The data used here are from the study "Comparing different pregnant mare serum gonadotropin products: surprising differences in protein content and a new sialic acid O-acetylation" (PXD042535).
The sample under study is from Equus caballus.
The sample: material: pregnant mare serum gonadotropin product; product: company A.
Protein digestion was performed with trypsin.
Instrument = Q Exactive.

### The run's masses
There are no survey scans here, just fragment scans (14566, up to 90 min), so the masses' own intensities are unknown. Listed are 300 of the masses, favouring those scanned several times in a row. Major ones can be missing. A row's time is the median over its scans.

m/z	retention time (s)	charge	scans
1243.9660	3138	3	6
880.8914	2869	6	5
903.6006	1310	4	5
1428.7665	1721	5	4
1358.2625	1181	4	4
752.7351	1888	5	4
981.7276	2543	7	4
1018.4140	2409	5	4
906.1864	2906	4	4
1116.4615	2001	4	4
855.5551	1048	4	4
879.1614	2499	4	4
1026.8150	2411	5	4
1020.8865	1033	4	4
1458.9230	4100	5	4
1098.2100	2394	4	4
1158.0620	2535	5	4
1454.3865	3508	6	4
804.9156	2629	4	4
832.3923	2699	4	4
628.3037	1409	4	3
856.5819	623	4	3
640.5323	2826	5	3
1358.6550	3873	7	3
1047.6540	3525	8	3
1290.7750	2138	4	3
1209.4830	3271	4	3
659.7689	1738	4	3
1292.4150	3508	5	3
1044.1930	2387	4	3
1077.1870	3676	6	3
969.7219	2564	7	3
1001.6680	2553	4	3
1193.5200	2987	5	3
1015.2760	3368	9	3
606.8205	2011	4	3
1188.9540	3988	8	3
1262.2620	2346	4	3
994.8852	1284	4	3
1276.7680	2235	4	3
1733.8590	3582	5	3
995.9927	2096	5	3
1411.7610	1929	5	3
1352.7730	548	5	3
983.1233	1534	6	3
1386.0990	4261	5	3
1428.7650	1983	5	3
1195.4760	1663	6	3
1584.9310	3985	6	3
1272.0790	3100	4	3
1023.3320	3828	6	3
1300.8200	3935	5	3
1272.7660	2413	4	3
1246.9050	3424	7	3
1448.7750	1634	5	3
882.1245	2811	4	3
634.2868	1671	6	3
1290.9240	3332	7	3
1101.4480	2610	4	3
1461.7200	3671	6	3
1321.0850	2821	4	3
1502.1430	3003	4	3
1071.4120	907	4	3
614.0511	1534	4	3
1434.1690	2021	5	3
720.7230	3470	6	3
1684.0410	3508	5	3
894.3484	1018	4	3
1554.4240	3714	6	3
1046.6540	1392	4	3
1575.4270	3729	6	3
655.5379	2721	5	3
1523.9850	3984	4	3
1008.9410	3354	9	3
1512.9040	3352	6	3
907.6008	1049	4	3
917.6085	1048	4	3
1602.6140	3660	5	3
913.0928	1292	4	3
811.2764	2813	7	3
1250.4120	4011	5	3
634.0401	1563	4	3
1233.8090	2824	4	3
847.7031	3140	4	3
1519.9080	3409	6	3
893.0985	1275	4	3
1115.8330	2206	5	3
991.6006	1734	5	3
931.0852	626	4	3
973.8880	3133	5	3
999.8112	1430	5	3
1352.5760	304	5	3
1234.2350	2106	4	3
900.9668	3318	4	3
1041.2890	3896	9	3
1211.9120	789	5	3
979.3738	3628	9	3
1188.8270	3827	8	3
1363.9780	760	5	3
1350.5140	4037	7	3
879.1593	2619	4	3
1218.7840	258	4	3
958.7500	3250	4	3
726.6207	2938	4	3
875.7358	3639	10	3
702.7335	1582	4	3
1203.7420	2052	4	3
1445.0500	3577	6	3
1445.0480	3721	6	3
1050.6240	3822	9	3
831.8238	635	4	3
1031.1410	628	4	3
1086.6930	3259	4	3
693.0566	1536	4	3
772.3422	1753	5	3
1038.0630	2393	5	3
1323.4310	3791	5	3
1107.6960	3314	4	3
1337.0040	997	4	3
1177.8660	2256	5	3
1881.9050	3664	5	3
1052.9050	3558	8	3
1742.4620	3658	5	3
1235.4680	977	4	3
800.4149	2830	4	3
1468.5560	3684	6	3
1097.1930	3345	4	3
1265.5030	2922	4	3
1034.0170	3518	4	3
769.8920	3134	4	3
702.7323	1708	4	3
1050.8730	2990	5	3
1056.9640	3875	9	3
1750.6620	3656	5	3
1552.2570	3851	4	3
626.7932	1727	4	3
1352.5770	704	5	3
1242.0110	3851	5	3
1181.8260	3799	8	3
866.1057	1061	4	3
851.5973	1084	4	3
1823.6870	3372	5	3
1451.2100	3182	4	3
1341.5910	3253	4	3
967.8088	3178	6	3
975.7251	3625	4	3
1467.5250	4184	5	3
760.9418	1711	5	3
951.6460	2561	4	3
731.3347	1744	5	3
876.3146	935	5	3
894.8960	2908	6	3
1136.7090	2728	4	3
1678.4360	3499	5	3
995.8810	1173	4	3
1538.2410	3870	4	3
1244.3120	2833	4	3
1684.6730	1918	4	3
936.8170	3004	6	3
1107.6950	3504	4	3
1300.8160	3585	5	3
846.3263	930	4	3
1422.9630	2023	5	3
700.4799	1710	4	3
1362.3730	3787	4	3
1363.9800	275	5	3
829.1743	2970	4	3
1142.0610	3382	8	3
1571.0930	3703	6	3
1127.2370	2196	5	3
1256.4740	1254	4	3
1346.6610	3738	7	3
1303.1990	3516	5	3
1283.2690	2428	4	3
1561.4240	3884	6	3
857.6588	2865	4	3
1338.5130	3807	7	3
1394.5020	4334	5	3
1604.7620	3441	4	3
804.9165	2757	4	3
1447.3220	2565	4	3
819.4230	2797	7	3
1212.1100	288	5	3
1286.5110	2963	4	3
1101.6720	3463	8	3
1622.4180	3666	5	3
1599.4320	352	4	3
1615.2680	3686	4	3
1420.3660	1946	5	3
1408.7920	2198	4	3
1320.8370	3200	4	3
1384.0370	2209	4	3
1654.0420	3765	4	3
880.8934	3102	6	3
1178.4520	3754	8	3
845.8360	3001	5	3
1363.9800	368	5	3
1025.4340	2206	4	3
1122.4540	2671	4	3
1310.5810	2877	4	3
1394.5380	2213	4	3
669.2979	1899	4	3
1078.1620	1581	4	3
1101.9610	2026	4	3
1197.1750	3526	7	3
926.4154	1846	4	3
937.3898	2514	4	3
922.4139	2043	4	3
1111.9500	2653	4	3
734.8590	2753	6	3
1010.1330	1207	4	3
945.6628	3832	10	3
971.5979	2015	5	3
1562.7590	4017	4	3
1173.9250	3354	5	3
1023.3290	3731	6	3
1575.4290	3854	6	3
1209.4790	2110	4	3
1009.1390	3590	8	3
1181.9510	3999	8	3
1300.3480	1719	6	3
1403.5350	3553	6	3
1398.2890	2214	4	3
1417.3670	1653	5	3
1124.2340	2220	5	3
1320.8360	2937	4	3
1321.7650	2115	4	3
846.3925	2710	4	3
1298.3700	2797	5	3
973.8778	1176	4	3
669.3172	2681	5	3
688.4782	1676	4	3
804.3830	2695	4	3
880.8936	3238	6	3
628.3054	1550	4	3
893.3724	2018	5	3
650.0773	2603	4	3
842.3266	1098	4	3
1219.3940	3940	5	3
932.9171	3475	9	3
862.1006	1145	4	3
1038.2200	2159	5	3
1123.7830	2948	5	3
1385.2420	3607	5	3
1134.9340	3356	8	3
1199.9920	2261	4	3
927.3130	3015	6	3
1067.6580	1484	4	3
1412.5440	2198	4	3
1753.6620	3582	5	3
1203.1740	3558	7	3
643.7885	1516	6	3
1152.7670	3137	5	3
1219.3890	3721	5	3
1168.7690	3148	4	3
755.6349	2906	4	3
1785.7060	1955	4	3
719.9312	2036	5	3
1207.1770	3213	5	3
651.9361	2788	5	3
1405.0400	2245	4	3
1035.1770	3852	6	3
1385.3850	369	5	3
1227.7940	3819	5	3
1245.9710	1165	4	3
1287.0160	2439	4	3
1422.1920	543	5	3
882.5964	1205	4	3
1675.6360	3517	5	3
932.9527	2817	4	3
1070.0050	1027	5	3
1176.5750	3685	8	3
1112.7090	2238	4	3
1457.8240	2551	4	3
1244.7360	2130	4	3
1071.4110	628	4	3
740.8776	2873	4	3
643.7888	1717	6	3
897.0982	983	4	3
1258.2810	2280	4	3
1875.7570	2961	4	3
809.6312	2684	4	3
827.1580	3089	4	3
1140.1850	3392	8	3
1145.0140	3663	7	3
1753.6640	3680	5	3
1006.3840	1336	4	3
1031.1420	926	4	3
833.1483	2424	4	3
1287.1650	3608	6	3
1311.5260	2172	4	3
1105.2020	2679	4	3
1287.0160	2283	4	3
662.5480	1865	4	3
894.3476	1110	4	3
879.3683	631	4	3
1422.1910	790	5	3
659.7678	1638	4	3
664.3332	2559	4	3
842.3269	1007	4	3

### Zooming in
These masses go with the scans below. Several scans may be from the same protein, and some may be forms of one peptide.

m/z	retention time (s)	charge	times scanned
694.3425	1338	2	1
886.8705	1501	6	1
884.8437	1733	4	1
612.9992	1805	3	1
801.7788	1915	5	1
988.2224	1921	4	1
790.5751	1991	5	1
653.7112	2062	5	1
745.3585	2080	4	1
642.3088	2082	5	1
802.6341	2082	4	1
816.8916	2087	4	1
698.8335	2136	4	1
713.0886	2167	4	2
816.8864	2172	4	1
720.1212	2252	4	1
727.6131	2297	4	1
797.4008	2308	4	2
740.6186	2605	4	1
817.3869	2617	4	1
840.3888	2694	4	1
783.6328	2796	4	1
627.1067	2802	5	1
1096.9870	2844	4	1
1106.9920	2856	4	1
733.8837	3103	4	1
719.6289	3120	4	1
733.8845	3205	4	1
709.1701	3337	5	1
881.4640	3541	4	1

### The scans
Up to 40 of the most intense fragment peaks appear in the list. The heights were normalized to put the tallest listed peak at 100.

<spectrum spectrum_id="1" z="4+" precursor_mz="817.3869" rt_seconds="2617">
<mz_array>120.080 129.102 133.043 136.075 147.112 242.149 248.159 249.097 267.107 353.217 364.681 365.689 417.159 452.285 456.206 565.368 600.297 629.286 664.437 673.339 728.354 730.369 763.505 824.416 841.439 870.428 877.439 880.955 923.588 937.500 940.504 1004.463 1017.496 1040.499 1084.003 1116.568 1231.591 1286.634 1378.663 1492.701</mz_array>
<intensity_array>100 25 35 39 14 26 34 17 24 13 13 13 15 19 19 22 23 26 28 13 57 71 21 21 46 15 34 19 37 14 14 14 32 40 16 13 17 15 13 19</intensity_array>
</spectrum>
ID: IQGETAQIVC(+57.02)SASDVDVNFDVFLQHEDTK picked at isotope +1 (0.99)
Source protein: Macrophage colony-stimulating factor 1 receptor (CSF1R, A0A9L0S2G1)
Fragment annotation: 120.080 = Imm-F; 728.354 = b7; 841.439 = b8; 133.043 = Imm-C(cam); 248.159 = y2; 1017.496 = y8; 629.286 = y5; 242.149 = b2; 129.102 = y1-H2O; 267.107 = int HE; 600.297 = b6; 824.416 = b8-NH3; 1492.701 = y12; 249.097 = int HE-H2O; 1231.591 = y10; 870.428 = y7; 417.159 = int SDVD; 1004.463 = y17(2+); 147.112 = y1; 940.504 = b9; 1116.568 = y9; 1378.663 = y11

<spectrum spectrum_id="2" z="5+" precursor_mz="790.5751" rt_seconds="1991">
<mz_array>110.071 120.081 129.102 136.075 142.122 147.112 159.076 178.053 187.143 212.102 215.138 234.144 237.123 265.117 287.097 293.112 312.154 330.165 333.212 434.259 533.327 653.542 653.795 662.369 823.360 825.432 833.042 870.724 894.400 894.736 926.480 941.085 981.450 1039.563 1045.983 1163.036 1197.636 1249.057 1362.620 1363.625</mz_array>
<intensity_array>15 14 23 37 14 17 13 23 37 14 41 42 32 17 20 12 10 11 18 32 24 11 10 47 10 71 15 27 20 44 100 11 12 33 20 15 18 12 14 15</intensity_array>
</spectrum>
ID: LTDQNQDRYEVPHEHVQ(+0.98)SFNGNAASALTYEVTVSK (0.40); else LTDQNQDRYEVPHEHVQSFN(+0.98)GNAASALTYEVTVSK (0.30); else LTDQNQDRYEVPHEHVQSFNGN(+0.98)AASALTYEVTVSK (0.05); else LTDQN(+0.98)QDRYEVPHEHVQSFNGNAASALTYEVTVSK (0.05)
Source protein: Maltase-glucoamylase (MGAM, A0A3Q2LDB5)
Fragment annotation for the first candidate: 926.480 = y8; 825.432 = y7; 662.369 = y6; 894.736 = b23(3+) isotope; 234.144 = y2; 215.138 = b2; 187.143 = a2; 136.075 = Imm-Y; 1039.563 = y9; 434.259 = y4; 237.123 = int TY-CO; 870.724 = b22(3+); 533.327 = y5; 129.102 = y1-H2O; 1045.983 = b17(2+); 894.400 = b23(3+); 333.212 = y3; 1197.636 = y11; 147.112 = y1; 265.117 = int TY; 110.071 = Imm-H; 1163.036 = b19(2+); 1363.625 = b11 isotope; 120.081 = Imm-F; 1362.620 = b11; 159.076 = int AS; 293.112 = int YE; 981.450 = b16(2+); 330.165 = b3; 312.154 = b3-H2O

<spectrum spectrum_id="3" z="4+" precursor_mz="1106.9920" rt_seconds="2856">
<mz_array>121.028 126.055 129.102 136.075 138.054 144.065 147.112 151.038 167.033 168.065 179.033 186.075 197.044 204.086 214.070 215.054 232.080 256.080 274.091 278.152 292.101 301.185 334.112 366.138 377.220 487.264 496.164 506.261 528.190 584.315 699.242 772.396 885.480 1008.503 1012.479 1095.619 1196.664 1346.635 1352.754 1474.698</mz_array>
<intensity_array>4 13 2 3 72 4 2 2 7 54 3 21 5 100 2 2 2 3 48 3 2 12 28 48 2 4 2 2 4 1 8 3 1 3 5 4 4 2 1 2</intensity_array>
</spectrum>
ID: not identified

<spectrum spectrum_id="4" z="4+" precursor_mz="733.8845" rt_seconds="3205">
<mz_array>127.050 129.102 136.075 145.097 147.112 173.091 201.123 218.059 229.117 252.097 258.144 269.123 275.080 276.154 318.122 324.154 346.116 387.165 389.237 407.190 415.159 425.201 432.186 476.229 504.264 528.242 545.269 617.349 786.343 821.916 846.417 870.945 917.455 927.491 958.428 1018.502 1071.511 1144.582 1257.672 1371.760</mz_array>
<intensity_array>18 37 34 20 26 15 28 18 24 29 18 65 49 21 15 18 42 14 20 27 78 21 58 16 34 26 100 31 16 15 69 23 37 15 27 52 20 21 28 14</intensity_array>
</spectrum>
ID: none found

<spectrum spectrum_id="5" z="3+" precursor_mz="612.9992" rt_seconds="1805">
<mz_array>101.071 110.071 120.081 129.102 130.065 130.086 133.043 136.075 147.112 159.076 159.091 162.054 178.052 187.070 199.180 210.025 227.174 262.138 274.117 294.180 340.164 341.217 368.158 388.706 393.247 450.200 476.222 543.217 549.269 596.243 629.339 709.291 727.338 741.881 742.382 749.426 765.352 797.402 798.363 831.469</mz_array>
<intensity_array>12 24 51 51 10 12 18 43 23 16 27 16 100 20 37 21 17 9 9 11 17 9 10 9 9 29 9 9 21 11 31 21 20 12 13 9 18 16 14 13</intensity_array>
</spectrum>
ID: ILQSTYK(+57.02)DPNNLVFK (0.25); else ILQSTYKD(+57.02)PNNLVFK (0.10)
Source protein: Maltase-glucoamylase (MGAM, A0A3Q2LDB5), if the peptide is right
Fragment annotation for the first candidate: 129.102 = y1-H2O; 120.081 = Imm-F; 136.075 = Imm-Y; 199.180 = a2; 147.112 = y1; 227.174 = b2; 797.402 = y13-NH3(2+); 831.469 = y7; 742.382 = y12(2+) isotope; 101.071 = Imm-Q; 741.881 = y12(2+); 130.086 = y1-NH3; 294.180 = y2; 393.247 = y3

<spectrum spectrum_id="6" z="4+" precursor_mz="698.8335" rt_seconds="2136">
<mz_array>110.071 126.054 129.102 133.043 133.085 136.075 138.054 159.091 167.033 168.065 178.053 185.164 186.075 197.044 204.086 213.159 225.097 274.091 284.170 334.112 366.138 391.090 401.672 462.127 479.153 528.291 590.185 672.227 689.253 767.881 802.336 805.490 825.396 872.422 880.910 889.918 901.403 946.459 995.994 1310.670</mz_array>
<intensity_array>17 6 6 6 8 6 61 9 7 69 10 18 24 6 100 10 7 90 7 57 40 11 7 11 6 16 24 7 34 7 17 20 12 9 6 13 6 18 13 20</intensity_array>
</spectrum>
ID: C(+57.02)DDAQVLVLEDSHPEVLSQEPFHK (0.99)
Source protein: Macrophage colony-stimulating factor 1 receptor (CSF1R, A0A9L0S2G1)
Fragment annotation: 689.253 = b6; 590.185 = b5; 1310.670 = y11; 946.459 = y16(2+); 110.071 = Imm-H; 802.336 = b7; 528.291 = y4; 995.994 = y17(2+); 889.918 = y15(2+); 825.396 = y14(2+); 462.127 = b4; 391.090 = b3; 872.422 = y7; 672.227 = b6-NH3; 284.170 = y2; 767.881 = y13(2+); 133.043 = a1; 880.910 = y15-H2O(2+); 129.102 = y1-H2O; 901.403 = b8

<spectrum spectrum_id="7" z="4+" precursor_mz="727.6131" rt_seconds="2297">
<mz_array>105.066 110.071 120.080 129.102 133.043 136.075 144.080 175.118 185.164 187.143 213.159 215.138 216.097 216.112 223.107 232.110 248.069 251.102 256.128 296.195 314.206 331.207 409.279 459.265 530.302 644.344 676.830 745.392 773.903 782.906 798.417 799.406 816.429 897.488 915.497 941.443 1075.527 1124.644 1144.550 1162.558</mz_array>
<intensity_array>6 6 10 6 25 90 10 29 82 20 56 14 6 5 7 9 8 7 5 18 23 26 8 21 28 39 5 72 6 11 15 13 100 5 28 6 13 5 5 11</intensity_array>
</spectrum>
ID: VLTLSLGHVGFQDAGSYSC(+57.02)VATNAQGVR (0.90)
Source protein: Macrophage colony-stimulating factor 1 receptor (CSF1R, A0A9L0S2G1)
Fragment annotation: 816.429 = y8; 136.075 = Imm-Y; 185.164 = a2; 745.392 = y7; 213.159 = b2; 644.344 = y6; 175.118 = y1; 915.497 = y9; 530.302 = y5; 331.207 = y3; 133.043 = Imm-C(cam); 314.206 = b3; 459.265 = y4; 187.143 = int LT-CO; 296.195 = b3-H2O; 798.417 = y8-H2O; 215.138 = int LT; 799.406 = y8-NH3; 1075.527 = y10; 782.906 = b16-H2O(2+); 1162.558 = y11; 120.080 = Imm-F; 409.279 = b4-H2O; 248.069 = int SC(+57.02); 223.107 = int SY-CO; 251.102 = int SY; 216.097 = int TN; 110.071 = Imm-H; 897.488 = y9-H2O; 1124.644 = b11; 1144.550 = y11-H2O

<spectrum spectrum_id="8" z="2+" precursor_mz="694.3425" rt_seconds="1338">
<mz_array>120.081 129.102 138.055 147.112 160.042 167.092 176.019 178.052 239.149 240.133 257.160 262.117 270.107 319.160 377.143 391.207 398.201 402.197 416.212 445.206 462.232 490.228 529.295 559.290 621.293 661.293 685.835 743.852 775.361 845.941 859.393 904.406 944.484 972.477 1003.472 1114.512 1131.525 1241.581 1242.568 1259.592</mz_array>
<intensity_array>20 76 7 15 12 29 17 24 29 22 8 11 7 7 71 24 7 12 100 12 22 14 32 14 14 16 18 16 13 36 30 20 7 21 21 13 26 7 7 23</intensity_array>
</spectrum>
ID: KQQVEMDLPGDK (0.99)
Source protein: Maltase-glucoamylase (MGAM, A0A3Q2LDB5)
Fragment annotation: 416.212 = y4; 129.102 = y1-H2O; 529.295 = y5; 859.393 = b7; 239.149 = b2-H2O; 1131.525 = y10; 1259.592 = y11; 240.133 = b2-NH3; 972.477 = b8; 1003.472 = y9; 904.406 = y8; 685.835 = precursor-NH3(2+); 147.112 = y1; 621.293 = b11(2+); 1114.512 = y10-NH3; 775.361 = y7; 257.160 = b2; 319.160 = y3; 944.484 = a8; 1241.581 = b11; 398.201 = y4-H2O; 270.107 = int PGD; 1242.568 = y11-NH3

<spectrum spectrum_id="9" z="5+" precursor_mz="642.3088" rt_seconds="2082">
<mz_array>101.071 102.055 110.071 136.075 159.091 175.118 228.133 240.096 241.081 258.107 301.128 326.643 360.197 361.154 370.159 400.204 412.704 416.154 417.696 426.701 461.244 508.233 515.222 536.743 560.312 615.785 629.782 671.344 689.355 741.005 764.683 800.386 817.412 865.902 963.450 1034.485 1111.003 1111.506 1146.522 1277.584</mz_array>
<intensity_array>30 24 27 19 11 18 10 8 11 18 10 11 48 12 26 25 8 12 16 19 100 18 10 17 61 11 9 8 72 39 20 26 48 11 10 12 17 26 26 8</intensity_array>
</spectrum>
ID: HYDVHSLYGWSQTRPTYEAVQEVTGQR (0.99)
Source protein: Maltase-glucoamylase (MGAM, A0A3Q2LDB5)
Fragment annotation: 461.244 = y4; 689.355 = y6; 560.312 = y5; 360.197 = y3; 817.412 = y7; 741.005 = b18(3+); 101.071 = Imm-Q; 110.071 = Imm-H; 370.159 = b6(2+); 1146.522 = b19(2+); 800.386 = y7-NH3; 1111.506 = b18(2+) isotope; 400.204 = y7-H2O(2+); 102.055 = Imm-E; 764.683 = b19(3+); 136.075 = Imm-Y; 426.701 = b7(2+); 175.118 = y1; 508.233 = b8(2+); 258.107 = int QE; 1111.003 = b18(2+); 536.743 = b9(2+); 417.696 = b7-H2O(2+); 361.154 = b6-H2O(2+); 416.154 = b3; 326.643 = b5(2+); 159.091 = Imm-W; 865.902 = b14(2+); 515.222 = b4; 228.133 = int VQ; 301.128 = b2; 629.782 = b10(2+); 240.096 = int QE-H2O; 671.344 = y6-H2O

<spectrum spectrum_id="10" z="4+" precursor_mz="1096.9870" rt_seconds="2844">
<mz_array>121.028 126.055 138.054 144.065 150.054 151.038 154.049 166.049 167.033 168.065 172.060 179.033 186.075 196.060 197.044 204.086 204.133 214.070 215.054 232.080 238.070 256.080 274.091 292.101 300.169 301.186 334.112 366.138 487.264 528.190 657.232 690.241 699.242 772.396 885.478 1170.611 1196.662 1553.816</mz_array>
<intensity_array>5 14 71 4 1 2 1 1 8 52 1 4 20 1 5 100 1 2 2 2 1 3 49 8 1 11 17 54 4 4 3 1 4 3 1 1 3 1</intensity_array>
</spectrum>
ID: no peptide assigned

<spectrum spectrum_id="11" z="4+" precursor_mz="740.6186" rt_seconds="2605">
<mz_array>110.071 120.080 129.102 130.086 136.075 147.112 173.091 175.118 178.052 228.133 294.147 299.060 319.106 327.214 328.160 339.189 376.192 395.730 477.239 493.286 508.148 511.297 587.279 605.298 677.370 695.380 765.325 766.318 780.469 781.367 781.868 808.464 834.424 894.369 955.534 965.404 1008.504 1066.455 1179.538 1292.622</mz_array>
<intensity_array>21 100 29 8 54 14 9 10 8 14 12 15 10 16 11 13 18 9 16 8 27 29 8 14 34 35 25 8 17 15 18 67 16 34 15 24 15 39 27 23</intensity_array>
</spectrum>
ID: (+57.02)-RLPSPSLFGNDVNNVLLTAEC(+57.02)QTSNR (0.75)
Source protein: Maltase-glucoamylase (MGAM, A0A3Q2LDB5), if the peptide is right
Fragment annotation: 120.080 = Imm-F; 808.464 = b7; 1066.455 = y9; 695.380 = b6; 894.369 = y7; 677.370 = b6-H2O; 511.297 = b4; 1179.538 = y10; 765.325 = y6; 965.404 = y8; 1292.622 = y11; 376.192 = y3; 780.469 = a7; 477.239 = y4; 327.214 = b2; 834.424 = b15(2+); 955.534 = b8; 605.298 = y5; 339.189 = b6-H2O(2+); 294.147 = y5-H2O(2+); 328.160 = int VNN; 175.118 = y1; 173.091 = int TA; 395.730 = b7-H2O(2+); 493.286 = b4-H2O

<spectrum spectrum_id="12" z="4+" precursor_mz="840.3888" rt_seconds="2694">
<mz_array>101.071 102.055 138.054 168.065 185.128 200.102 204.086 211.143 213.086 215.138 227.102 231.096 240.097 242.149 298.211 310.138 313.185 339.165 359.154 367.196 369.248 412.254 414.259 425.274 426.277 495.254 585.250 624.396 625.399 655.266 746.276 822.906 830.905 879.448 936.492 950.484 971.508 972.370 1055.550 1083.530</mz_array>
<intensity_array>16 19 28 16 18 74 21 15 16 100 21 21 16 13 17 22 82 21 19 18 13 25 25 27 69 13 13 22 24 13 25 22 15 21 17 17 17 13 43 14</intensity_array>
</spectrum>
ID: TLIEVSDQESEKDGSQFSDPATDEKFQAEK (0.25)
Source protein: Zinc finger protein 660 (ZNF660, F7CZ66), if the peptide is right
Fragment annotation: 215.138 = b2; 879.448 = y7; 102.055 = Imm-E; 367.196 = y6-NH3(2+); 101.071 = Imm-Q

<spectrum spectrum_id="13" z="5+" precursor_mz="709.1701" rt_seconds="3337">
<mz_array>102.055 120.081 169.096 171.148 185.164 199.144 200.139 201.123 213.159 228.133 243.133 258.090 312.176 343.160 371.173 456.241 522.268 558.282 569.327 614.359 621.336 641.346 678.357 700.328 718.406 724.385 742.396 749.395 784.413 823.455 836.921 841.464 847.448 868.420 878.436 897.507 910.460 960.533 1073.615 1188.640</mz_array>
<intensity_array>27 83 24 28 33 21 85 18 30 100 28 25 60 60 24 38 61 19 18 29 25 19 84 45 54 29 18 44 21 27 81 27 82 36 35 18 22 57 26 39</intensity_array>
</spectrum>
ID: VLAEEVTVLEGQDALLPC(+57.02)LLTDPALEAGVSLM(+15.99)R picked at isotope +3 (0.80); else VLAEEVTVLEGQ(+0.98)DALLPC(+57.02)LLTDPALEAGVSLM(+15.99)R picked at isotope +2 (0.10)
Source protein: Macrophage colony-stimulating factor 1 receptor (CSF1R, A0A9L0S2G1)
Fragment annotation for the first candidate: 228.133 = int AGV; 678.357 = y6; 522.268 = y4; 700.328 = int PC(+57.02)LLTD; 749.395 = y7; 878.436 = y8; 185.164 = a2; 213.159 = b2; 724.385 = b7-H2O; 614.359 = y6-CH4SO; 102.055 = Imm-E; 841.464 = b8; 823.455 = b8-H2O; 621.336 = y5; 371.173 = int LPC(+57.02); 641.346 = b6; 742.396 = b7

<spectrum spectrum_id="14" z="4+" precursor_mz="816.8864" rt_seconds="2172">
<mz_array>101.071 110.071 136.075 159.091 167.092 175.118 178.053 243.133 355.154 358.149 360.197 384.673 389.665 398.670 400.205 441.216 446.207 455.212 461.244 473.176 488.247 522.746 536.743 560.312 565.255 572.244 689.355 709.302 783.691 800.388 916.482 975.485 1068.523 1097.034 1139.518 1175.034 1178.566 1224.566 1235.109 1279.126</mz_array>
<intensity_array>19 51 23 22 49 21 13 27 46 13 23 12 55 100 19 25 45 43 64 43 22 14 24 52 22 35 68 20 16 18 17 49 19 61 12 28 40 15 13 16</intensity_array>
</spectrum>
ID: H(+57.02)YDVHSLYGWSQTRPTYEAVQEVTGQR (0.40); else (+57.02)-HYDVHSLYGWSQTRPTYEAVQEVTGQR (0.30)
Source protein: Maltase-glucoamylase (MGAM, A0A3Q2LDB5), if the peptide is right
Fragment annotation for the first candidate: 398.670 = b6(2+); 689.355 = y6; 461.244 = y4; 1097.034 = y19(2+); 389.665 = b6-H2O(2+); 560.312 = y5; 110.071 = Imm-H; 167.092 = a1; 975.485 = y17(2+); 355.154 = b5(2+); 446.207 = b7-H2O(2+); 455.212 = b7(2+); 473.176 = b3; 1178.566 = y20(2+); 572.244 = b4; 1175.034 = b19(2+); 536.743 = b8(2+); 360.197 = y3; 136.075 = Imm-Y; 565.255 = b9(2+); 159.091 = Imm-W; 175.118 = y1; 709.302 = b5; 101.071 = Imm-Q; 400.205 = y7-H2O(2+); 1068.523 = y18(2+); 800.388 = y7-NH3; 916.482 = y8; 783.691 = b19(3+); 1224.566 = b20(2+); 1235.109 = y21(2+); 358.149 = b2; 1139.518 = b18(2+)

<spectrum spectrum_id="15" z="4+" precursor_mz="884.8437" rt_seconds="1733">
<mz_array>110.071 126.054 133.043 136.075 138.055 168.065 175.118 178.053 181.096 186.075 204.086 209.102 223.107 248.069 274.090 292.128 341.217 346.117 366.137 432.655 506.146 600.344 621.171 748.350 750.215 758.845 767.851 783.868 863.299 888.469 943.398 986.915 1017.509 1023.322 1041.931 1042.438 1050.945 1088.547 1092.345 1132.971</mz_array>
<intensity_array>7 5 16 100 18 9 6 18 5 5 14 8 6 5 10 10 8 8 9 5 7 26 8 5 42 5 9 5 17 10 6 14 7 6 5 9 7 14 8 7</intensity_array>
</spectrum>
ID: (+57.02)-C(+57.02)QC(+57.02)DELC(+57.02)SYYQSC(+57.02)C(+57.02)ADYQAEC(+57.02)KPQVTR (0.75)
Source protein: Vitronectin (VTN, F6V881), if the peptide is right
Fragment annotation: 136.075 = Imm-Y; 750.215 = b5; 600.344 = y5; 863.299 = b6; 133.043 = Imm-C(cam); 986.915 = y16(2+); 1088.547 = y9; 292.128 = int YQ; 888.469 = y7; 1042.438 = y17-NH3(2+); 621.171 = b4; 1092.345 = b8-H2O; 346.117 = b2; 1017.509 = y8; 506.146 = b3; 1050.945 = y17(2+); 943.398 = y15(2+); 1023.322 = b7; 175.118 = y1; 1041.931 = y17-H2O(2+); 248.069 = int C(+57.02)S

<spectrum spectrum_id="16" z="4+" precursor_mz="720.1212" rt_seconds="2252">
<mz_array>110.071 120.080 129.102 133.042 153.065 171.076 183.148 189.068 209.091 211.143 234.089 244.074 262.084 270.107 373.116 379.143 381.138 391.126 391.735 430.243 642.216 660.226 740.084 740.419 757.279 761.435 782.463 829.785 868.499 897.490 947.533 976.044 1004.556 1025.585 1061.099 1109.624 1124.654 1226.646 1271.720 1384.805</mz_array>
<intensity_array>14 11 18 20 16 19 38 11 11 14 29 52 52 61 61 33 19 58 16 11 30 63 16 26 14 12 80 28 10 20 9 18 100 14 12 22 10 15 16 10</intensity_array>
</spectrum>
ID: C(+57.02)TEPGDPLGGSATIHLFVKDPVRPWK (0.99)
Source protein: Macrophage colony-stimulating factor 1 receptor (CSF1R, A0A9L0S2G1)
Fragment annotation: 1004.556 = y18(2+); 782.463 = y6; 660.226 = b6; 270.107 = int PGD; 373.116 = b3-H2O; 391.126 = b3; 262.084 = b2; 244.074 = b2-H2O; 183.148 = int PL-CO; 642.216 = b6-H2O; 234.089 = a2; 829.785 = y23(3+); 740.419 = y20(3+) isotope; 1109.624 = y20(2+); 133.042 = a1; 897.490 = y7; 976.044 = y17(2+); 129.102 = y1-H2O; 740.084 = y20(3+); 1271.720 = y10; 391.735 = y6(2+); 757.279 = b7; 110.071 = Imm-H; 211.143 = int PL; 1025.585 = y8; 761.435 = y12(2+); 1061.099 = y19(2+); 430.243 = y3; 120.080 = Imm-F; 868.499 = y14(2+); 1124.654 = y9; 1384.805 = y11; 947.533 = y16(2+)

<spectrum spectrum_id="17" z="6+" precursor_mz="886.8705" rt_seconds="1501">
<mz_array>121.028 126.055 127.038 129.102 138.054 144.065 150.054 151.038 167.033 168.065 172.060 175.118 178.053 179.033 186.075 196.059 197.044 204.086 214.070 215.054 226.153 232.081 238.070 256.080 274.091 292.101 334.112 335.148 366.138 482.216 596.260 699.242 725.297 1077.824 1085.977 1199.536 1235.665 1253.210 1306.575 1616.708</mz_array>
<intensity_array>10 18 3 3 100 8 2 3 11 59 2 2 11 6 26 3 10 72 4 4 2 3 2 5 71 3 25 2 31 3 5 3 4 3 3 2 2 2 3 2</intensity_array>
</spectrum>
ID: no reliable match

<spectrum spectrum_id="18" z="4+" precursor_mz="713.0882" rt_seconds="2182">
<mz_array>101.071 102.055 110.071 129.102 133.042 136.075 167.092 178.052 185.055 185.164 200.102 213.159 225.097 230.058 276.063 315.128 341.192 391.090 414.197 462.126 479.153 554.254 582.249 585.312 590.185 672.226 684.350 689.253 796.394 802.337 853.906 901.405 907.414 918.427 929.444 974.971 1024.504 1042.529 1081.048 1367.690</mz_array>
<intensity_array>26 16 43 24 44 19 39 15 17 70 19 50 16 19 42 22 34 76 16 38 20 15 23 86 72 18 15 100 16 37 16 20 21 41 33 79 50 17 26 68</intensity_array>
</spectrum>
Against scan 6, this peptide measures about 57.02 Da heavier. The peaks in common include scan 6's b3, b4, b5, b6, b7 and b8. Shifted by that mass, divided by the ion's charge: that scan's y2 to 341.192, y4 to 585.312, y7 to 929.444, y11 to 1367.690, y13(2+) to 796.394.
ID: C(+57.02)DDAQVLVLEDSHPEVLSQEPFH(+57.02)K (0.75)
Source protein: Macrophage colony-stimulating factor 1 receptor (CSF1R, A0A9L0S2G1), if the peptide is right
Fragment annotation: 689.253 = b6; 585.312 = y4; 974.971 = y16(2+); 391.090 = b3; 590.185 = b5; 185.164 = int VL-CO; 1367.690 = y11; 1024.504 = y17(2+); 213.159 = int VL; 133.042 = a1; 110.071 = Imm-H; 276.063 = b2; 918.427 = y15(2+); 462.126 = b4; 802.337 = b7; 341.192 = y2; 929.444 = y7; 1081.048 = y18(2+); 101.071 = Imm-Q; 129.102 = y1-H2O; 315.128 = int DAQ; 901.405 = b8; 200.102 = int AQ; 672.226 = b6-NH3; 1042.529 = y8; 225.097 = int SH; 102.055 = Imm-E; 414.197 = int DAQV; 796.394 = y13(2+); 853.906 = y14(2+); 684.350 = y11(2+)

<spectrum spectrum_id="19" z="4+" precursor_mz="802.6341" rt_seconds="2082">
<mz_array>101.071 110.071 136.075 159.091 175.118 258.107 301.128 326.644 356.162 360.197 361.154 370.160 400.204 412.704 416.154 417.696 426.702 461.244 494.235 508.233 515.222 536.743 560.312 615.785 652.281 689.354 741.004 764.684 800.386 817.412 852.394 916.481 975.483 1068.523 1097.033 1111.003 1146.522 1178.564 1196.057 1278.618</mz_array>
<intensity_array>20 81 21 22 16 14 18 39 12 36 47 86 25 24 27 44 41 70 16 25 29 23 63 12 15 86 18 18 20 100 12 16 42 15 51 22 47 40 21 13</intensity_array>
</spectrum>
Same neutral mass as scan 9, at another charge and at about the same time. Shared peaks include scan 9's b19(2+), b19(3+), y1, y3, y4, y5, y6 and y7.
ID: HYDVHSLYGWSQTRPTYEAVQEVTGQR (0.99)
Source protein: Maltase-glucoamylase (MGAM, A0A3Q2LDB5)
Fragment annotation: 817.412 = y7; 689.354 = y6; 370.160 = b6(2+); 110.071 = Imm-H; 461.244 = y4; 560.312 = y5; 1097.033 = y19(2+); 1146.522 = b19(2+); 361.154 = b6-H2O(2+); 417.696 = b7-H2O(2+); 975.483 = y17(2+); 426.702 = b7(2+); 1178.564 = y20(2+); 326.644 = b5(2+); 360.197 = y3; 515.222 = b4; 416.154 = b3; 508.233 = b8(2+); 400.204 = y7-H2O(2+); 536.743 = b9(2+); 1111.003 = b18(2+); 159.091 = Imm-W; 136.075 = Imm-Y; 1196.057 = b20(2+); 800.386 = y7-NH3; 101.071 = Imm-Q; 301.128 = b2; 764.684 = b19(3+); 741.004 = b18(3+); 916.481 = y8; 175.118 = y1; 652.281 = b5; 1068.523 = y18(2+); 258.107 = int QE; 1278.618 = y22(2+); 852.394 = b7

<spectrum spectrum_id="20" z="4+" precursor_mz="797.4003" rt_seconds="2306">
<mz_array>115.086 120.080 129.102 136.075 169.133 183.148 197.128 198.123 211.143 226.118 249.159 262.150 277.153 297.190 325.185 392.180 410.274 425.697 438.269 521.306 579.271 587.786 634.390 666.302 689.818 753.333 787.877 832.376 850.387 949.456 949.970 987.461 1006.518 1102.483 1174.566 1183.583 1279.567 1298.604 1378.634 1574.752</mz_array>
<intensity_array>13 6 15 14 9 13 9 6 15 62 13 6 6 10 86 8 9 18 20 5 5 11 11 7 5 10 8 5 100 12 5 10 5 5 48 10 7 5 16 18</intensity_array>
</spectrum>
ID: IYDPNNNRYEVPVPLNIPQVPSSTSESR picked at isotope +1 (0.99)
Source protein: Maltase-glucoamylase (MGAM, A0A3Q2LDB5)
Fragment annotation: 850.387 = y8; 325.185 = int PLN; 226.118 = int PQ; 1174.566 = y11; 438.269 = int PLNI; 425.697 = y8(2+); 1574.752 = b13; 1378.634 = b11; 211.143 = int PL; 136.075 = Imm-Y; 249.159 = a2; 183.148 = int PL-CO; 949.456 = y9; 587.786 = y11(2+); 634.390 = int PVPLNI; 753.333 = y7; 987.461 = b8; 197.128 = int VP; 169.133 = int VP-CO; 392.180 = b3; 787.877 = b13(2+); 666.302 = y6; 1279.567 = b10; 262.150 = y2; 198.123 = int PQ-CO; 277.153 = b2; 521.306 = int PVPLN; 949.970 = b16(2+); 579.271 = y5; 689.818 = b11(2+); 832.376 = y8-H2O; 1006.518 = b17(2+)

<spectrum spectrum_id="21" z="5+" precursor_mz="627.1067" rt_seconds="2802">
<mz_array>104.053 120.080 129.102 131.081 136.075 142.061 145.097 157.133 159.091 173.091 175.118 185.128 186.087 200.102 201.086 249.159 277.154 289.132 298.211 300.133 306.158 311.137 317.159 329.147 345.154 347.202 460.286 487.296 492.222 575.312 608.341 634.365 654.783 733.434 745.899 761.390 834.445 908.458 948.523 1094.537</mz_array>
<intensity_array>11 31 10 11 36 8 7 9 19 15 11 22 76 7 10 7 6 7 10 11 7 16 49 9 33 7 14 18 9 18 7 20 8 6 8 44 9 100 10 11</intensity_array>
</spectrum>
ID: QYDVHNVYGYSMAIATAEAVNTVFPSKR (0.60)
Source protein: Maltase-glucoamylase (MGAM, A0A3Q2LDB5), if the peptide is right
Fragment annotation: 136.075 = Imm-Y; 120.080 = Imm-F; 634.365 = y5; 487.296 = y4; 175.118 = y1; 104.053 = Imm-M; 948.523 = y8; 654.783 = b11-H2O(2+); 745.899 = y14(2+); 733.434 = y6

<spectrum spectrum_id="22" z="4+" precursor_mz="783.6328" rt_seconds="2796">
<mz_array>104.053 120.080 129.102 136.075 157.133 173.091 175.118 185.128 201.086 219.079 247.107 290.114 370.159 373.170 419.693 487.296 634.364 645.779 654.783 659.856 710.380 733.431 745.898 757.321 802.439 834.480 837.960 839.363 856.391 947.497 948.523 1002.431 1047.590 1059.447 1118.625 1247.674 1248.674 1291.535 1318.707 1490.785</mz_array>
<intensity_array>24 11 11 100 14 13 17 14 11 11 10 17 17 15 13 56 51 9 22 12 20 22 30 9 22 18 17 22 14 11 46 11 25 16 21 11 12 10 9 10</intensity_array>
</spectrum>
ID: QYDVHNVYGYSMAIATAEAVNTVFPSKR (0.99)
Source protein: Maltase-glucoamylase (MGAM, A0A3Q2LDB5)
Fragment annotation: 136.075 = Imm-Y; 487.296 = y4; 634.364 = y5; 948.523 = y8; 745.898 = y14(2+); 1047.590 = y9; 104.053 = Imm-M; 839.363 = b7-NH3; 733.431 = y6; 802.439 = y15(2+); 654.783 = b11-H2O(2+); 1118.625 = y10; 710.380 = y13(2+); 834.480 = y7; 175.118 = y1; 290.114 = int SMA; 370.159 = b6-H2O(2+); 837.960 = y16(2+); 1059.447 = b9-NH3; 373.170 = int ATAE; 185.128 = int AI; 157.133 = int AI-CO; 856.391 = b7; 173.091 = int AT; 419.693 = b7-H2O(2+); 1248.674 = y11 isotope; 659.856 = y12(2+); 120.080 = Imm-F; 1247.674 = y11; 1002.431 = b8-NH3; 201.086 = int AE; 219.079 = int SM; 1490.785 = y14; 757.321 = b6; 1318.707 = y12

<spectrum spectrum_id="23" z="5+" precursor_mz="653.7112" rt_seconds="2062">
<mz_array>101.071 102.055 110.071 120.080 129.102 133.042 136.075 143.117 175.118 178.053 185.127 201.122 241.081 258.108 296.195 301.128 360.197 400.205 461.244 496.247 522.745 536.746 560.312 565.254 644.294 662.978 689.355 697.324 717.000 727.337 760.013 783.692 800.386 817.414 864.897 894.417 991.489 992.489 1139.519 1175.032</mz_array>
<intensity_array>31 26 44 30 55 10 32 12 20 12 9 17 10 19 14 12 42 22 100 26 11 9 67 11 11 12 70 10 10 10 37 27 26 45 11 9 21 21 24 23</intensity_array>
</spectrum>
Against scan 9, this peptide measures about 57.01 Da heavier. Shared peaks include scan 9's b2, y1, y3, y4, y5, y6 and y7. Moved by the same mass, divided by the ion's charge: that scan's b8(2+) to 536.746, b9(2+) to 565.254, b14(2+) to 894.417, b18(2+) to 1139.519, b18(3+) to 760.013.
ID: HYDVH(+57.02)SLYGWSQTRPTYEAVQEVTGQR (0.55); else HYD(+57.02)VHSLYGWSQTRPTYEAVQEVTGQR (0.05)
Source protein: Maltase-glucoamylase (MGAM, A0A3Q2LDB5), if the peptide is right
Fragment annotation for the first candidate: 461.244 = y4; 689.355 = y6; 560.312 = y5; 817.414 = y7; 110.071 = Imm-H; 360.197 = y3; 760.013 = b18(3+); 136.075 = Imm-Y; 101.071 = Imm-Q; 783.692 = b19(3+); 102.055 = Imm-E; 800.386 = y7-NH3; 1139.519 = b18(2+); 1175.032 = b19(2+); 400.205 = y7-H2O(2+); 175.118 = y1; 258.108 = int QE; 201.122 = int SL; 301.128 = b2; 565.254 = b9(2+); 717.000 = b17(3+); 536.746 = b8(2+); 894.417 = b14(2+)

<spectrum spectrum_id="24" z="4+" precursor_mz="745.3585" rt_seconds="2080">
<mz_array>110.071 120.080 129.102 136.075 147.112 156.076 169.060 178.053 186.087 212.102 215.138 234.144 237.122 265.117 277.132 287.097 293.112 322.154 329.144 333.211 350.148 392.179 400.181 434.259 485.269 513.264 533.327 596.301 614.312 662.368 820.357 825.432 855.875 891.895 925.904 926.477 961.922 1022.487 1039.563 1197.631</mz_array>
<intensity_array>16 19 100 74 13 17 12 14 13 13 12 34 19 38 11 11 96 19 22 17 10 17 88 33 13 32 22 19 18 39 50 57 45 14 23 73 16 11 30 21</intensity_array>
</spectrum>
ID: YEVPHEHVQSFN(+0.98)GNAASALTYEVTVSK (0.70); else YEVPHEHVQSFNGN(+0.98)AASALTYEVTVSK (0.10); else YEVPHEHVQ(+0.98)SFNGNAASALTYEVTVSK (0.05)
Source protein: Maltase-glucoamylase (MGAM, A0A3Q2LDB5)
Fragment annotation for the first candidate: 129.102 = y1-H2O; 293.112 = b2; 136.075 = Imm-Y; 926.477 = y8; 825.432 = y7; 820.357 = b14(2+); 855.875 = b15(2+); 662.368 = y6; 265.117 = a2; 234.144 = y2; 434.259 = y4; 1039.563 = y9; 925.904 = b17-H2O(2+); 533.327 = y5; 1197.631 = y11; 120.080 = Imm-F; 392.179 = b3; 333.211 = y3; 961.922 = b18-NH3(2+); 110.071 = Imm-H; 147.112 = y1; 186.087 = int NA; 215.138 = int LT; 287.097 = int N(+0.98)GN

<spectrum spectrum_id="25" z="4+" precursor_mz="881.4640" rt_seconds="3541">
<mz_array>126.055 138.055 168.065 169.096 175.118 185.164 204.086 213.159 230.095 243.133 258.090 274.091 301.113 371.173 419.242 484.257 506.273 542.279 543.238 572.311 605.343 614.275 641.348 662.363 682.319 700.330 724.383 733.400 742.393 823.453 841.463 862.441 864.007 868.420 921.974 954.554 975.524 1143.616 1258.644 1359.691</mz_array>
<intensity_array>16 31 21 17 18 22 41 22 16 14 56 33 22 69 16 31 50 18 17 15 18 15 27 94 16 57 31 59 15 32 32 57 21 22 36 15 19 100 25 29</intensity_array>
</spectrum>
ID: VLAEEVTVLEGQDALLPC(+57.02)LLTDPALEAGVSLMR (0.99)
Source protein: Macrophage colony-stimulating factor 1 receptor (CSF1R, A0A9L0S2G1)
Fragment annotation: 1143.616 = y11; 662.363 = y6; 371.173 = int LPC(+57.02); 733.400 = y7; 862.441 = y8; 700.330 = int PC(+57.02)LLTD; 258.090 = int PC(+57.02); 506.273 = y4; 921.974 = y17(2+); 823.453 = b8-H2O; 841.463 = b8; 484.257 = int LLPC(+57.02); 724.383 = b7-H2O; 1359.691 = y13; 641.348 = b6; 1258.644 = y12; 301.113 = int GQD; 185.164 = a2; 213.159 = b2; 975.524 = y9; 175.118 = y1; 605.343 = y5; 542.279 = b5; 169.096 = int PA; 419.242 = y3; 230.095 = int PC(+57.02)-CO; 742.393 = b7; 572.311 = y11(2+); 954.554 = b9; 243.133 = int LE

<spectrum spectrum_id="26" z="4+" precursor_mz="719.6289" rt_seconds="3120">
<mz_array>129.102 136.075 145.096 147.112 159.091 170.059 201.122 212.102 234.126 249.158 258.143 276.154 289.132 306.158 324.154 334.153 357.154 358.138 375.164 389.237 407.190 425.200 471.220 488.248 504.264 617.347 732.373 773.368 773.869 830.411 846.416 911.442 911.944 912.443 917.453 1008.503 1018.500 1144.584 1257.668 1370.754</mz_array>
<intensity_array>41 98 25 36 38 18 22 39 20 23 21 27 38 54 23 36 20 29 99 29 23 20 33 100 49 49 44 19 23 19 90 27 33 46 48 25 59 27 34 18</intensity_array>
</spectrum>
ID: NPYLPPETVTYLKDILTANDIDIEK (0.99)
Source protein: Apolipoprotein D (APOD, A0A9L0SZP4)
Fragment annotation: 488.248 = b4; 375.164 = b3; 136.075 = Imm-Y; 846.416 = y7; 1018.500 = y9; 617.347 = y5; 504.264 = y4; 917.453 = y8; 912.443 = b8; 732.373 = y6; 129.102 = y1-H2O; 212.102 = b2; 147.112 = y1; 471.220 = b4-NH3; 358.138 = b3-NH3; 389.237 = y3; 276.154 = y2; 324.154 = int PPE; 201.122 = int TV; 258.143 = y2-H2O; 357.154 = b3-H2O; 425.200 = int PPET

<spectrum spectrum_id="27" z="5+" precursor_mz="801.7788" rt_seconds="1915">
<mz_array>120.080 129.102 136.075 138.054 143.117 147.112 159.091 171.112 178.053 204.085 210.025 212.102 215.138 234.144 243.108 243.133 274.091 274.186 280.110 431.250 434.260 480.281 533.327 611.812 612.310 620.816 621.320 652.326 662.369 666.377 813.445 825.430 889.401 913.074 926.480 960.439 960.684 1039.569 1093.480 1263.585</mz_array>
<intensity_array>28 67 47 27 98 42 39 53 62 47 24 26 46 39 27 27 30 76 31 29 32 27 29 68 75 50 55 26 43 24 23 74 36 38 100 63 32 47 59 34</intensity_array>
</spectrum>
ID: LTDQNQDRYEVPH(+57.02)EHVQSFNGNAASALTYEVTVSK (0.10); else LTDQNQDRYEVPHEH(+57.02)VQSFNGNAASALTYEVTVSK (0.10); else (+57.02)-LTDQNQDRYEVPHEHVQSFNGNAASALTYEVTVSK (0.05)
Source protein: Maltase-glucoamylase (MGAM, A0A3Q2LDB5), if the peptide is right
Fragment annotation for the first candidate: 926.480 = y8; 825.430 = y7; 129.102 = y1-H2O; 960.439 = b15(2+); 136.075 = Imm-Y; 1039.569 = y9; 215.138 = b2; 662.369 = y6; 147.112 = y1; 234.144 = y2; 913.074 = b23(3+); 889.401 = b22(3+); 434.260 = y4; 533.327 = y5; 120.080 = Imm-F; 243.108 = int GNA

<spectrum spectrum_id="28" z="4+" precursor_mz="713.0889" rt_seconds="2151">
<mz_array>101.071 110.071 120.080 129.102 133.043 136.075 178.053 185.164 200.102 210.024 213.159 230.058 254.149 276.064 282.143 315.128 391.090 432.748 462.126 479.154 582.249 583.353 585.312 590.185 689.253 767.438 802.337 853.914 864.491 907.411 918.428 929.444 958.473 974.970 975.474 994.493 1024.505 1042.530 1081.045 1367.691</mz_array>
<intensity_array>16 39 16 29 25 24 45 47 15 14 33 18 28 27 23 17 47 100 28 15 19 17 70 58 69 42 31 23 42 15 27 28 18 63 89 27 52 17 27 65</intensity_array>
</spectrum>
Relative to scan 6, this peptide measures about 57.02 Da heavier. Shared peaks include that scan's b3, b4, b5, b6 and b7. Shifted by that mass, divided by the ion's charge: scan 6's y4 to 585.312, y7 to 929.444, y11 to 1367.691, y14(2+) to 853.914, y15(2+) to 918.428.
ID: C(+57.02)DDAQVLVLEDSHPEVLSQEPFH(+57.02)K (0.70)
Source protein: Macrophage colony-stimulating factor 1 receptor (CSF1R, A0A9L0S2G1), if the peptide is right
Fragment annotation: 975.474 = y16(2+) isotope; 585.312 = y4; 689.253 = b6; 1367.691 = y11; 974.970 = y16(2+); 590.185 = b5; 1024.505 = y17(2+); 391.090 = b3; 185.164 = int VL-CO; 110.071 = Imm-H; 213.159 = int VL; 802.337 = b7; 129.102 = y1-H2O; 462.126 = b4; 929.444 = y7; 918.428 = y15(2+); 276.064 = b2; 1081.045 = y18(2+); 133.043 = a1; 853.914 = y14(2+); 315.128 = int DAQ; 1042.530 = y8; 120.080 = Imm-F; 101.071 = Imm-Q; 200.102 = int AQ

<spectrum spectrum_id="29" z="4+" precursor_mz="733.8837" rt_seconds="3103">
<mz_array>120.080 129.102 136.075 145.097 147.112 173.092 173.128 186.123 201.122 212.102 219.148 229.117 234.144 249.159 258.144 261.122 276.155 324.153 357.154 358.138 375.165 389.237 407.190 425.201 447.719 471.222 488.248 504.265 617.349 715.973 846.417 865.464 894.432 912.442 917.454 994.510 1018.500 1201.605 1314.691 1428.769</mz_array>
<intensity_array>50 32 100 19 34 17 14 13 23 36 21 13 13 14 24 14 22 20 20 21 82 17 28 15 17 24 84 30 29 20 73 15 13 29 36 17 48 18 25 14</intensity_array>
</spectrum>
ID: NPYLPPETVTYLK(+57.02)DILTANDIDIEK (0.45); else NPYLPPETVTYLKD(+57.02)ILTANDIDIEK (0.20)
Source protein: Apolipoprotein D (APOD, A0A9L0SZP4), if the peptide is right
Fragment annotation for the first candidate: 136.075 = Imm-Y; 488.248 = b4; 375.165 = b3; 846.417 = y7; 1018.500 = y9; 212.102 = b2; 917.454 = y8; 147.112 = y1; 129.102 = y1-H2O; 504.265 = y4; 912.442 = b8; 617.349 = y5; 471.222 = b4-NH3; 258.144 = y2-H2O; 201.122 = int TV; 276.155 = y2; 358.138 = b3-NH3; 357.154 = b3-H2O; 324.153 = int PPE; 145.097 = int TA-CO; 389.237 = y3; 173.092 = int TA; 425.201 = int PPET; 173.128 = int TV-CO; 261.122 = int PY; 229.117 = int DI; 894.432 = b8-H2O

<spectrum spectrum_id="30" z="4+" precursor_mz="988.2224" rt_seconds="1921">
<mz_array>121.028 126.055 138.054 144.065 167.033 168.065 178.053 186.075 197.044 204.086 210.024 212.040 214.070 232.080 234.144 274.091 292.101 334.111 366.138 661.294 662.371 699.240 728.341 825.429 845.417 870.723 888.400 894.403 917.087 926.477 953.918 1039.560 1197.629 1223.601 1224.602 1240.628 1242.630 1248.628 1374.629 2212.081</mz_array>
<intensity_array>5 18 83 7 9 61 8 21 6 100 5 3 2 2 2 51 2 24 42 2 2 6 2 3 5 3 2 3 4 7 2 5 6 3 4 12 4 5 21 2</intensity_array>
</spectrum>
ID: LTDQNQDRYEVPHEHVQSFN(+0.98)GNAASALTYEVTVSK picked at isotope +1 (0.25); else LTDQNQDRYEVPHEHVQSFNGNAASALTYEVTVSK picked at isotope +2 (0.20); else LTDQNQDRYEVPHEHVQSFNGN(+0.98)AASALTYEVTVSK picked at isotope +1 (0.05)
Source protein: Maltase-glucoamylase (MGAM, A0A3Q2LDB5), if the peptide is right
Fragment annotation for the first candidate: 926.477 = y8; 1197.629 = y11; 1039.560 = y9; 825.429 = y7; 870.723 = b22(3+); 894.403 = b23(3+); 234.144 = y2; 662.371 = y6

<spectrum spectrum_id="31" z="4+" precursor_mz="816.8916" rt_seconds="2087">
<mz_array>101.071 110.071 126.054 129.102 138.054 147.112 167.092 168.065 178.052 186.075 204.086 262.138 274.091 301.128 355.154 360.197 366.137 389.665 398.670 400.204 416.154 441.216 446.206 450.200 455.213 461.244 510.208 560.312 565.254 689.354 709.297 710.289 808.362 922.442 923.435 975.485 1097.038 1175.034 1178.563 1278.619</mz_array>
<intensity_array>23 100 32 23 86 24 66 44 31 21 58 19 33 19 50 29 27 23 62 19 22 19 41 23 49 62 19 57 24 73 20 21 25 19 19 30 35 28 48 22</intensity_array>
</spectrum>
Against scan 9, this peptide measures about 57.03 Da heavier. Recurring here: that scan's b2, b3, y3, y4, y5 and y6. Moved by the same mass, divided by the ion's charge: scan 9's b5(2+) to 355.154, b6(2+) to 398.670, b7(2+) to 455.213, b9(2+) to 565.254, b19(2+) to 1175.034.
ID: HYDVH(+57.02)SLYGWSQTRPTYEAVQEVTGQR (0.70)
Source protein: Maltase-glucoamylase (MGAM, A0A3Q2LDB5), if the peptide is right
Fragment annotation: 110.071 = Imm-H; 689.354 = y6; 461.244 = y4; 398.670 = b6(2+); 560.312 = y5; 355.154 = b5(2+); 455.213 = b7(2+); 1178.563 = y20(2+); 446.206 = b7-H2O(2+); 1097.038 = y19(2+); 975.485 = y17(2+); 360.197 = y3; 1175.034 = b19(2+); 565.254 = b9(2+); 101.071 = Imm-Q; 389.665 = b6-H2O(2+); 416.154 = b3; 1278.619 = y22(2+); 709.297 = b5; 400.204 = y7-H2O(2+); 301.128 = b2

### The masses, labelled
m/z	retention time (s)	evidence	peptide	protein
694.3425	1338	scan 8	KQQVEMDLPGDK	MGAM
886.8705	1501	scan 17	no label	-
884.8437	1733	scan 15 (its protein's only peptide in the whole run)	(+57.02)-C(+57.02)QC(+57.02)DELC(+57.02)SYYQSC(+57.02)C(+57.02)ADYQAEC(+57.02)KPQVTR (uncertain)	VTN, if the peptide is right (rests on one peptide)
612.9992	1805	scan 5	ILQSTYK(+57.02)DPNNLVFK (only a guess)	MGAM, if the peptide is right
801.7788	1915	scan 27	LTDQNQDRYEVPH(+57.02)EHVQSFNGNAASALTYEVTVSK (only a guess)	MGAM, if the peptide is right
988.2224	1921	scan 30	LTDQNQDRYEVPHEHVQSFN(+0.98)GNAASALTYEVTVSK picked at isotope +1 (only a guess)	MGAM, if the peptide is right
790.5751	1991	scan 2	LTDQNQDRYEVPHEHVQ(+0.98)SFNGNAASALTYEVTVSK (site uncertain)	MGAM
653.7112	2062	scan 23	HYDVH(+57.02)SLYGWSQTRPTYEAVQEVTGQR (uncertain)	MGAM, if the peptide is right
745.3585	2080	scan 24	YEVPHEHVQSFN(+0.98)GNAASALTYEVTVSK (site uncertain)	MGAM
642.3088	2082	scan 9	HYDVHSLYGWSQTRPTYEAVQEVTGQR	MGAM
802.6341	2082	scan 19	HYDVHSLYGWSQTRPTYEAVQEVTGQR	MGAM
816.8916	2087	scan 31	HYDVH(+57.02)SLYGWSQTRPTYEAVQEVTGQR (uncertain)	MGAM, if the peptide is right
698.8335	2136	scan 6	C(+57.02)DDAQVLVLEDSHPEVLSQEPFHK	CSF1R
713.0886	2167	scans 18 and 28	C(+57.02)DDAQVLVLEDSHPEVLSQEPFH(+57.02)K (uncertain)	CSF1R, if the peptide is right
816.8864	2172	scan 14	H(+57.02)YDVHSLYGWSQTRPTYEAVQEVTGQR (only a guess)	MGAM, if the peptide is right
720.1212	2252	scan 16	C(+57.02)TEPGDPLGGSATIHLFVKDPVRPWK	CSF1R
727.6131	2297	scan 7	VLTLSLGHVGFQDAGSYSC(+57.02)VATNAQGVR	CSF1R
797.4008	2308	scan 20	IYDPNNNRYEVPVPLNIPQVPSSTSESR picked at isotope +1	MGAM
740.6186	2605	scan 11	(+57.02)-RLPSPSLFGNDVNNVLLTAEC(+57.02)QTSNR (uncertain)	MGAM, if the peptide is right
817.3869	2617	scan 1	IQGETAQIVC(+57.02)SASDVDVNFDVFLQHEDTK picked at isotope +1	CSF1R
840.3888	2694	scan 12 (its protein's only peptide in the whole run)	TLIEVSDQESEKDGSQFSDPATDEKFQAEK (only a guess)	ZNF660, if the peptide is right (rests on one peptide)
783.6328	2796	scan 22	QYDVHNVYGYSMAIATAEAVNTVFPSKR	MGAM
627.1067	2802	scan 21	QYDVHNVYGYSMAIATAEAVNTVFPSKR (uncertain)	MGAM, if the peptide is right
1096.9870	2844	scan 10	no label	-
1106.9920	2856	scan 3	no label	-
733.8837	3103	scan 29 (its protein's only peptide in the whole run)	NPYLPPETVTYLK(+57.02)DILTANDIDIEK (only a guess)	APOD, if the peptide is right (rests on one peptide)
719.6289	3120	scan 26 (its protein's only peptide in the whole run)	NPYLPPETVTYLKDILTANDIDIEK	APOD (rests on one peptide)
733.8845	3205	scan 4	no label	-
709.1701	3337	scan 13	VLAEEVTVLEGQDALLPC(+57.02)LLTDPALEAGVSLM(+15.99)R picked at isotope +3 (uncertain)	CSF1R
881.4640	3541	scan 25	VLAEEVTVLEGQDALLPC(+57.02)LLTDPALEAGVSLMR	CSF1R

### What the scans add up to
- Scans 1, 6, 7, 13, 16 and 25: 5 peptides of Macrophage colony-stimulating factor 1 receptor (CSF1R, A0A9L0S2G1). These scans cover residues 84-142, 215-243, 260-287 and 439-462 of its 968 residues. Scans 18 and 28 may belong here too.
- Scans 2, 8, 9, 19, 20, 22 and 24: 6 peptides of Maltase-glucoamylase (MGAM, A0A3Q2LDB5). These scans cover residues 215-249, 607-634, 827-838, 1082-1109 and 1506-1532 of its 1885 residues. Scans 5, 11, 14, 21, 23, 27, 30 and 31 may belong here too.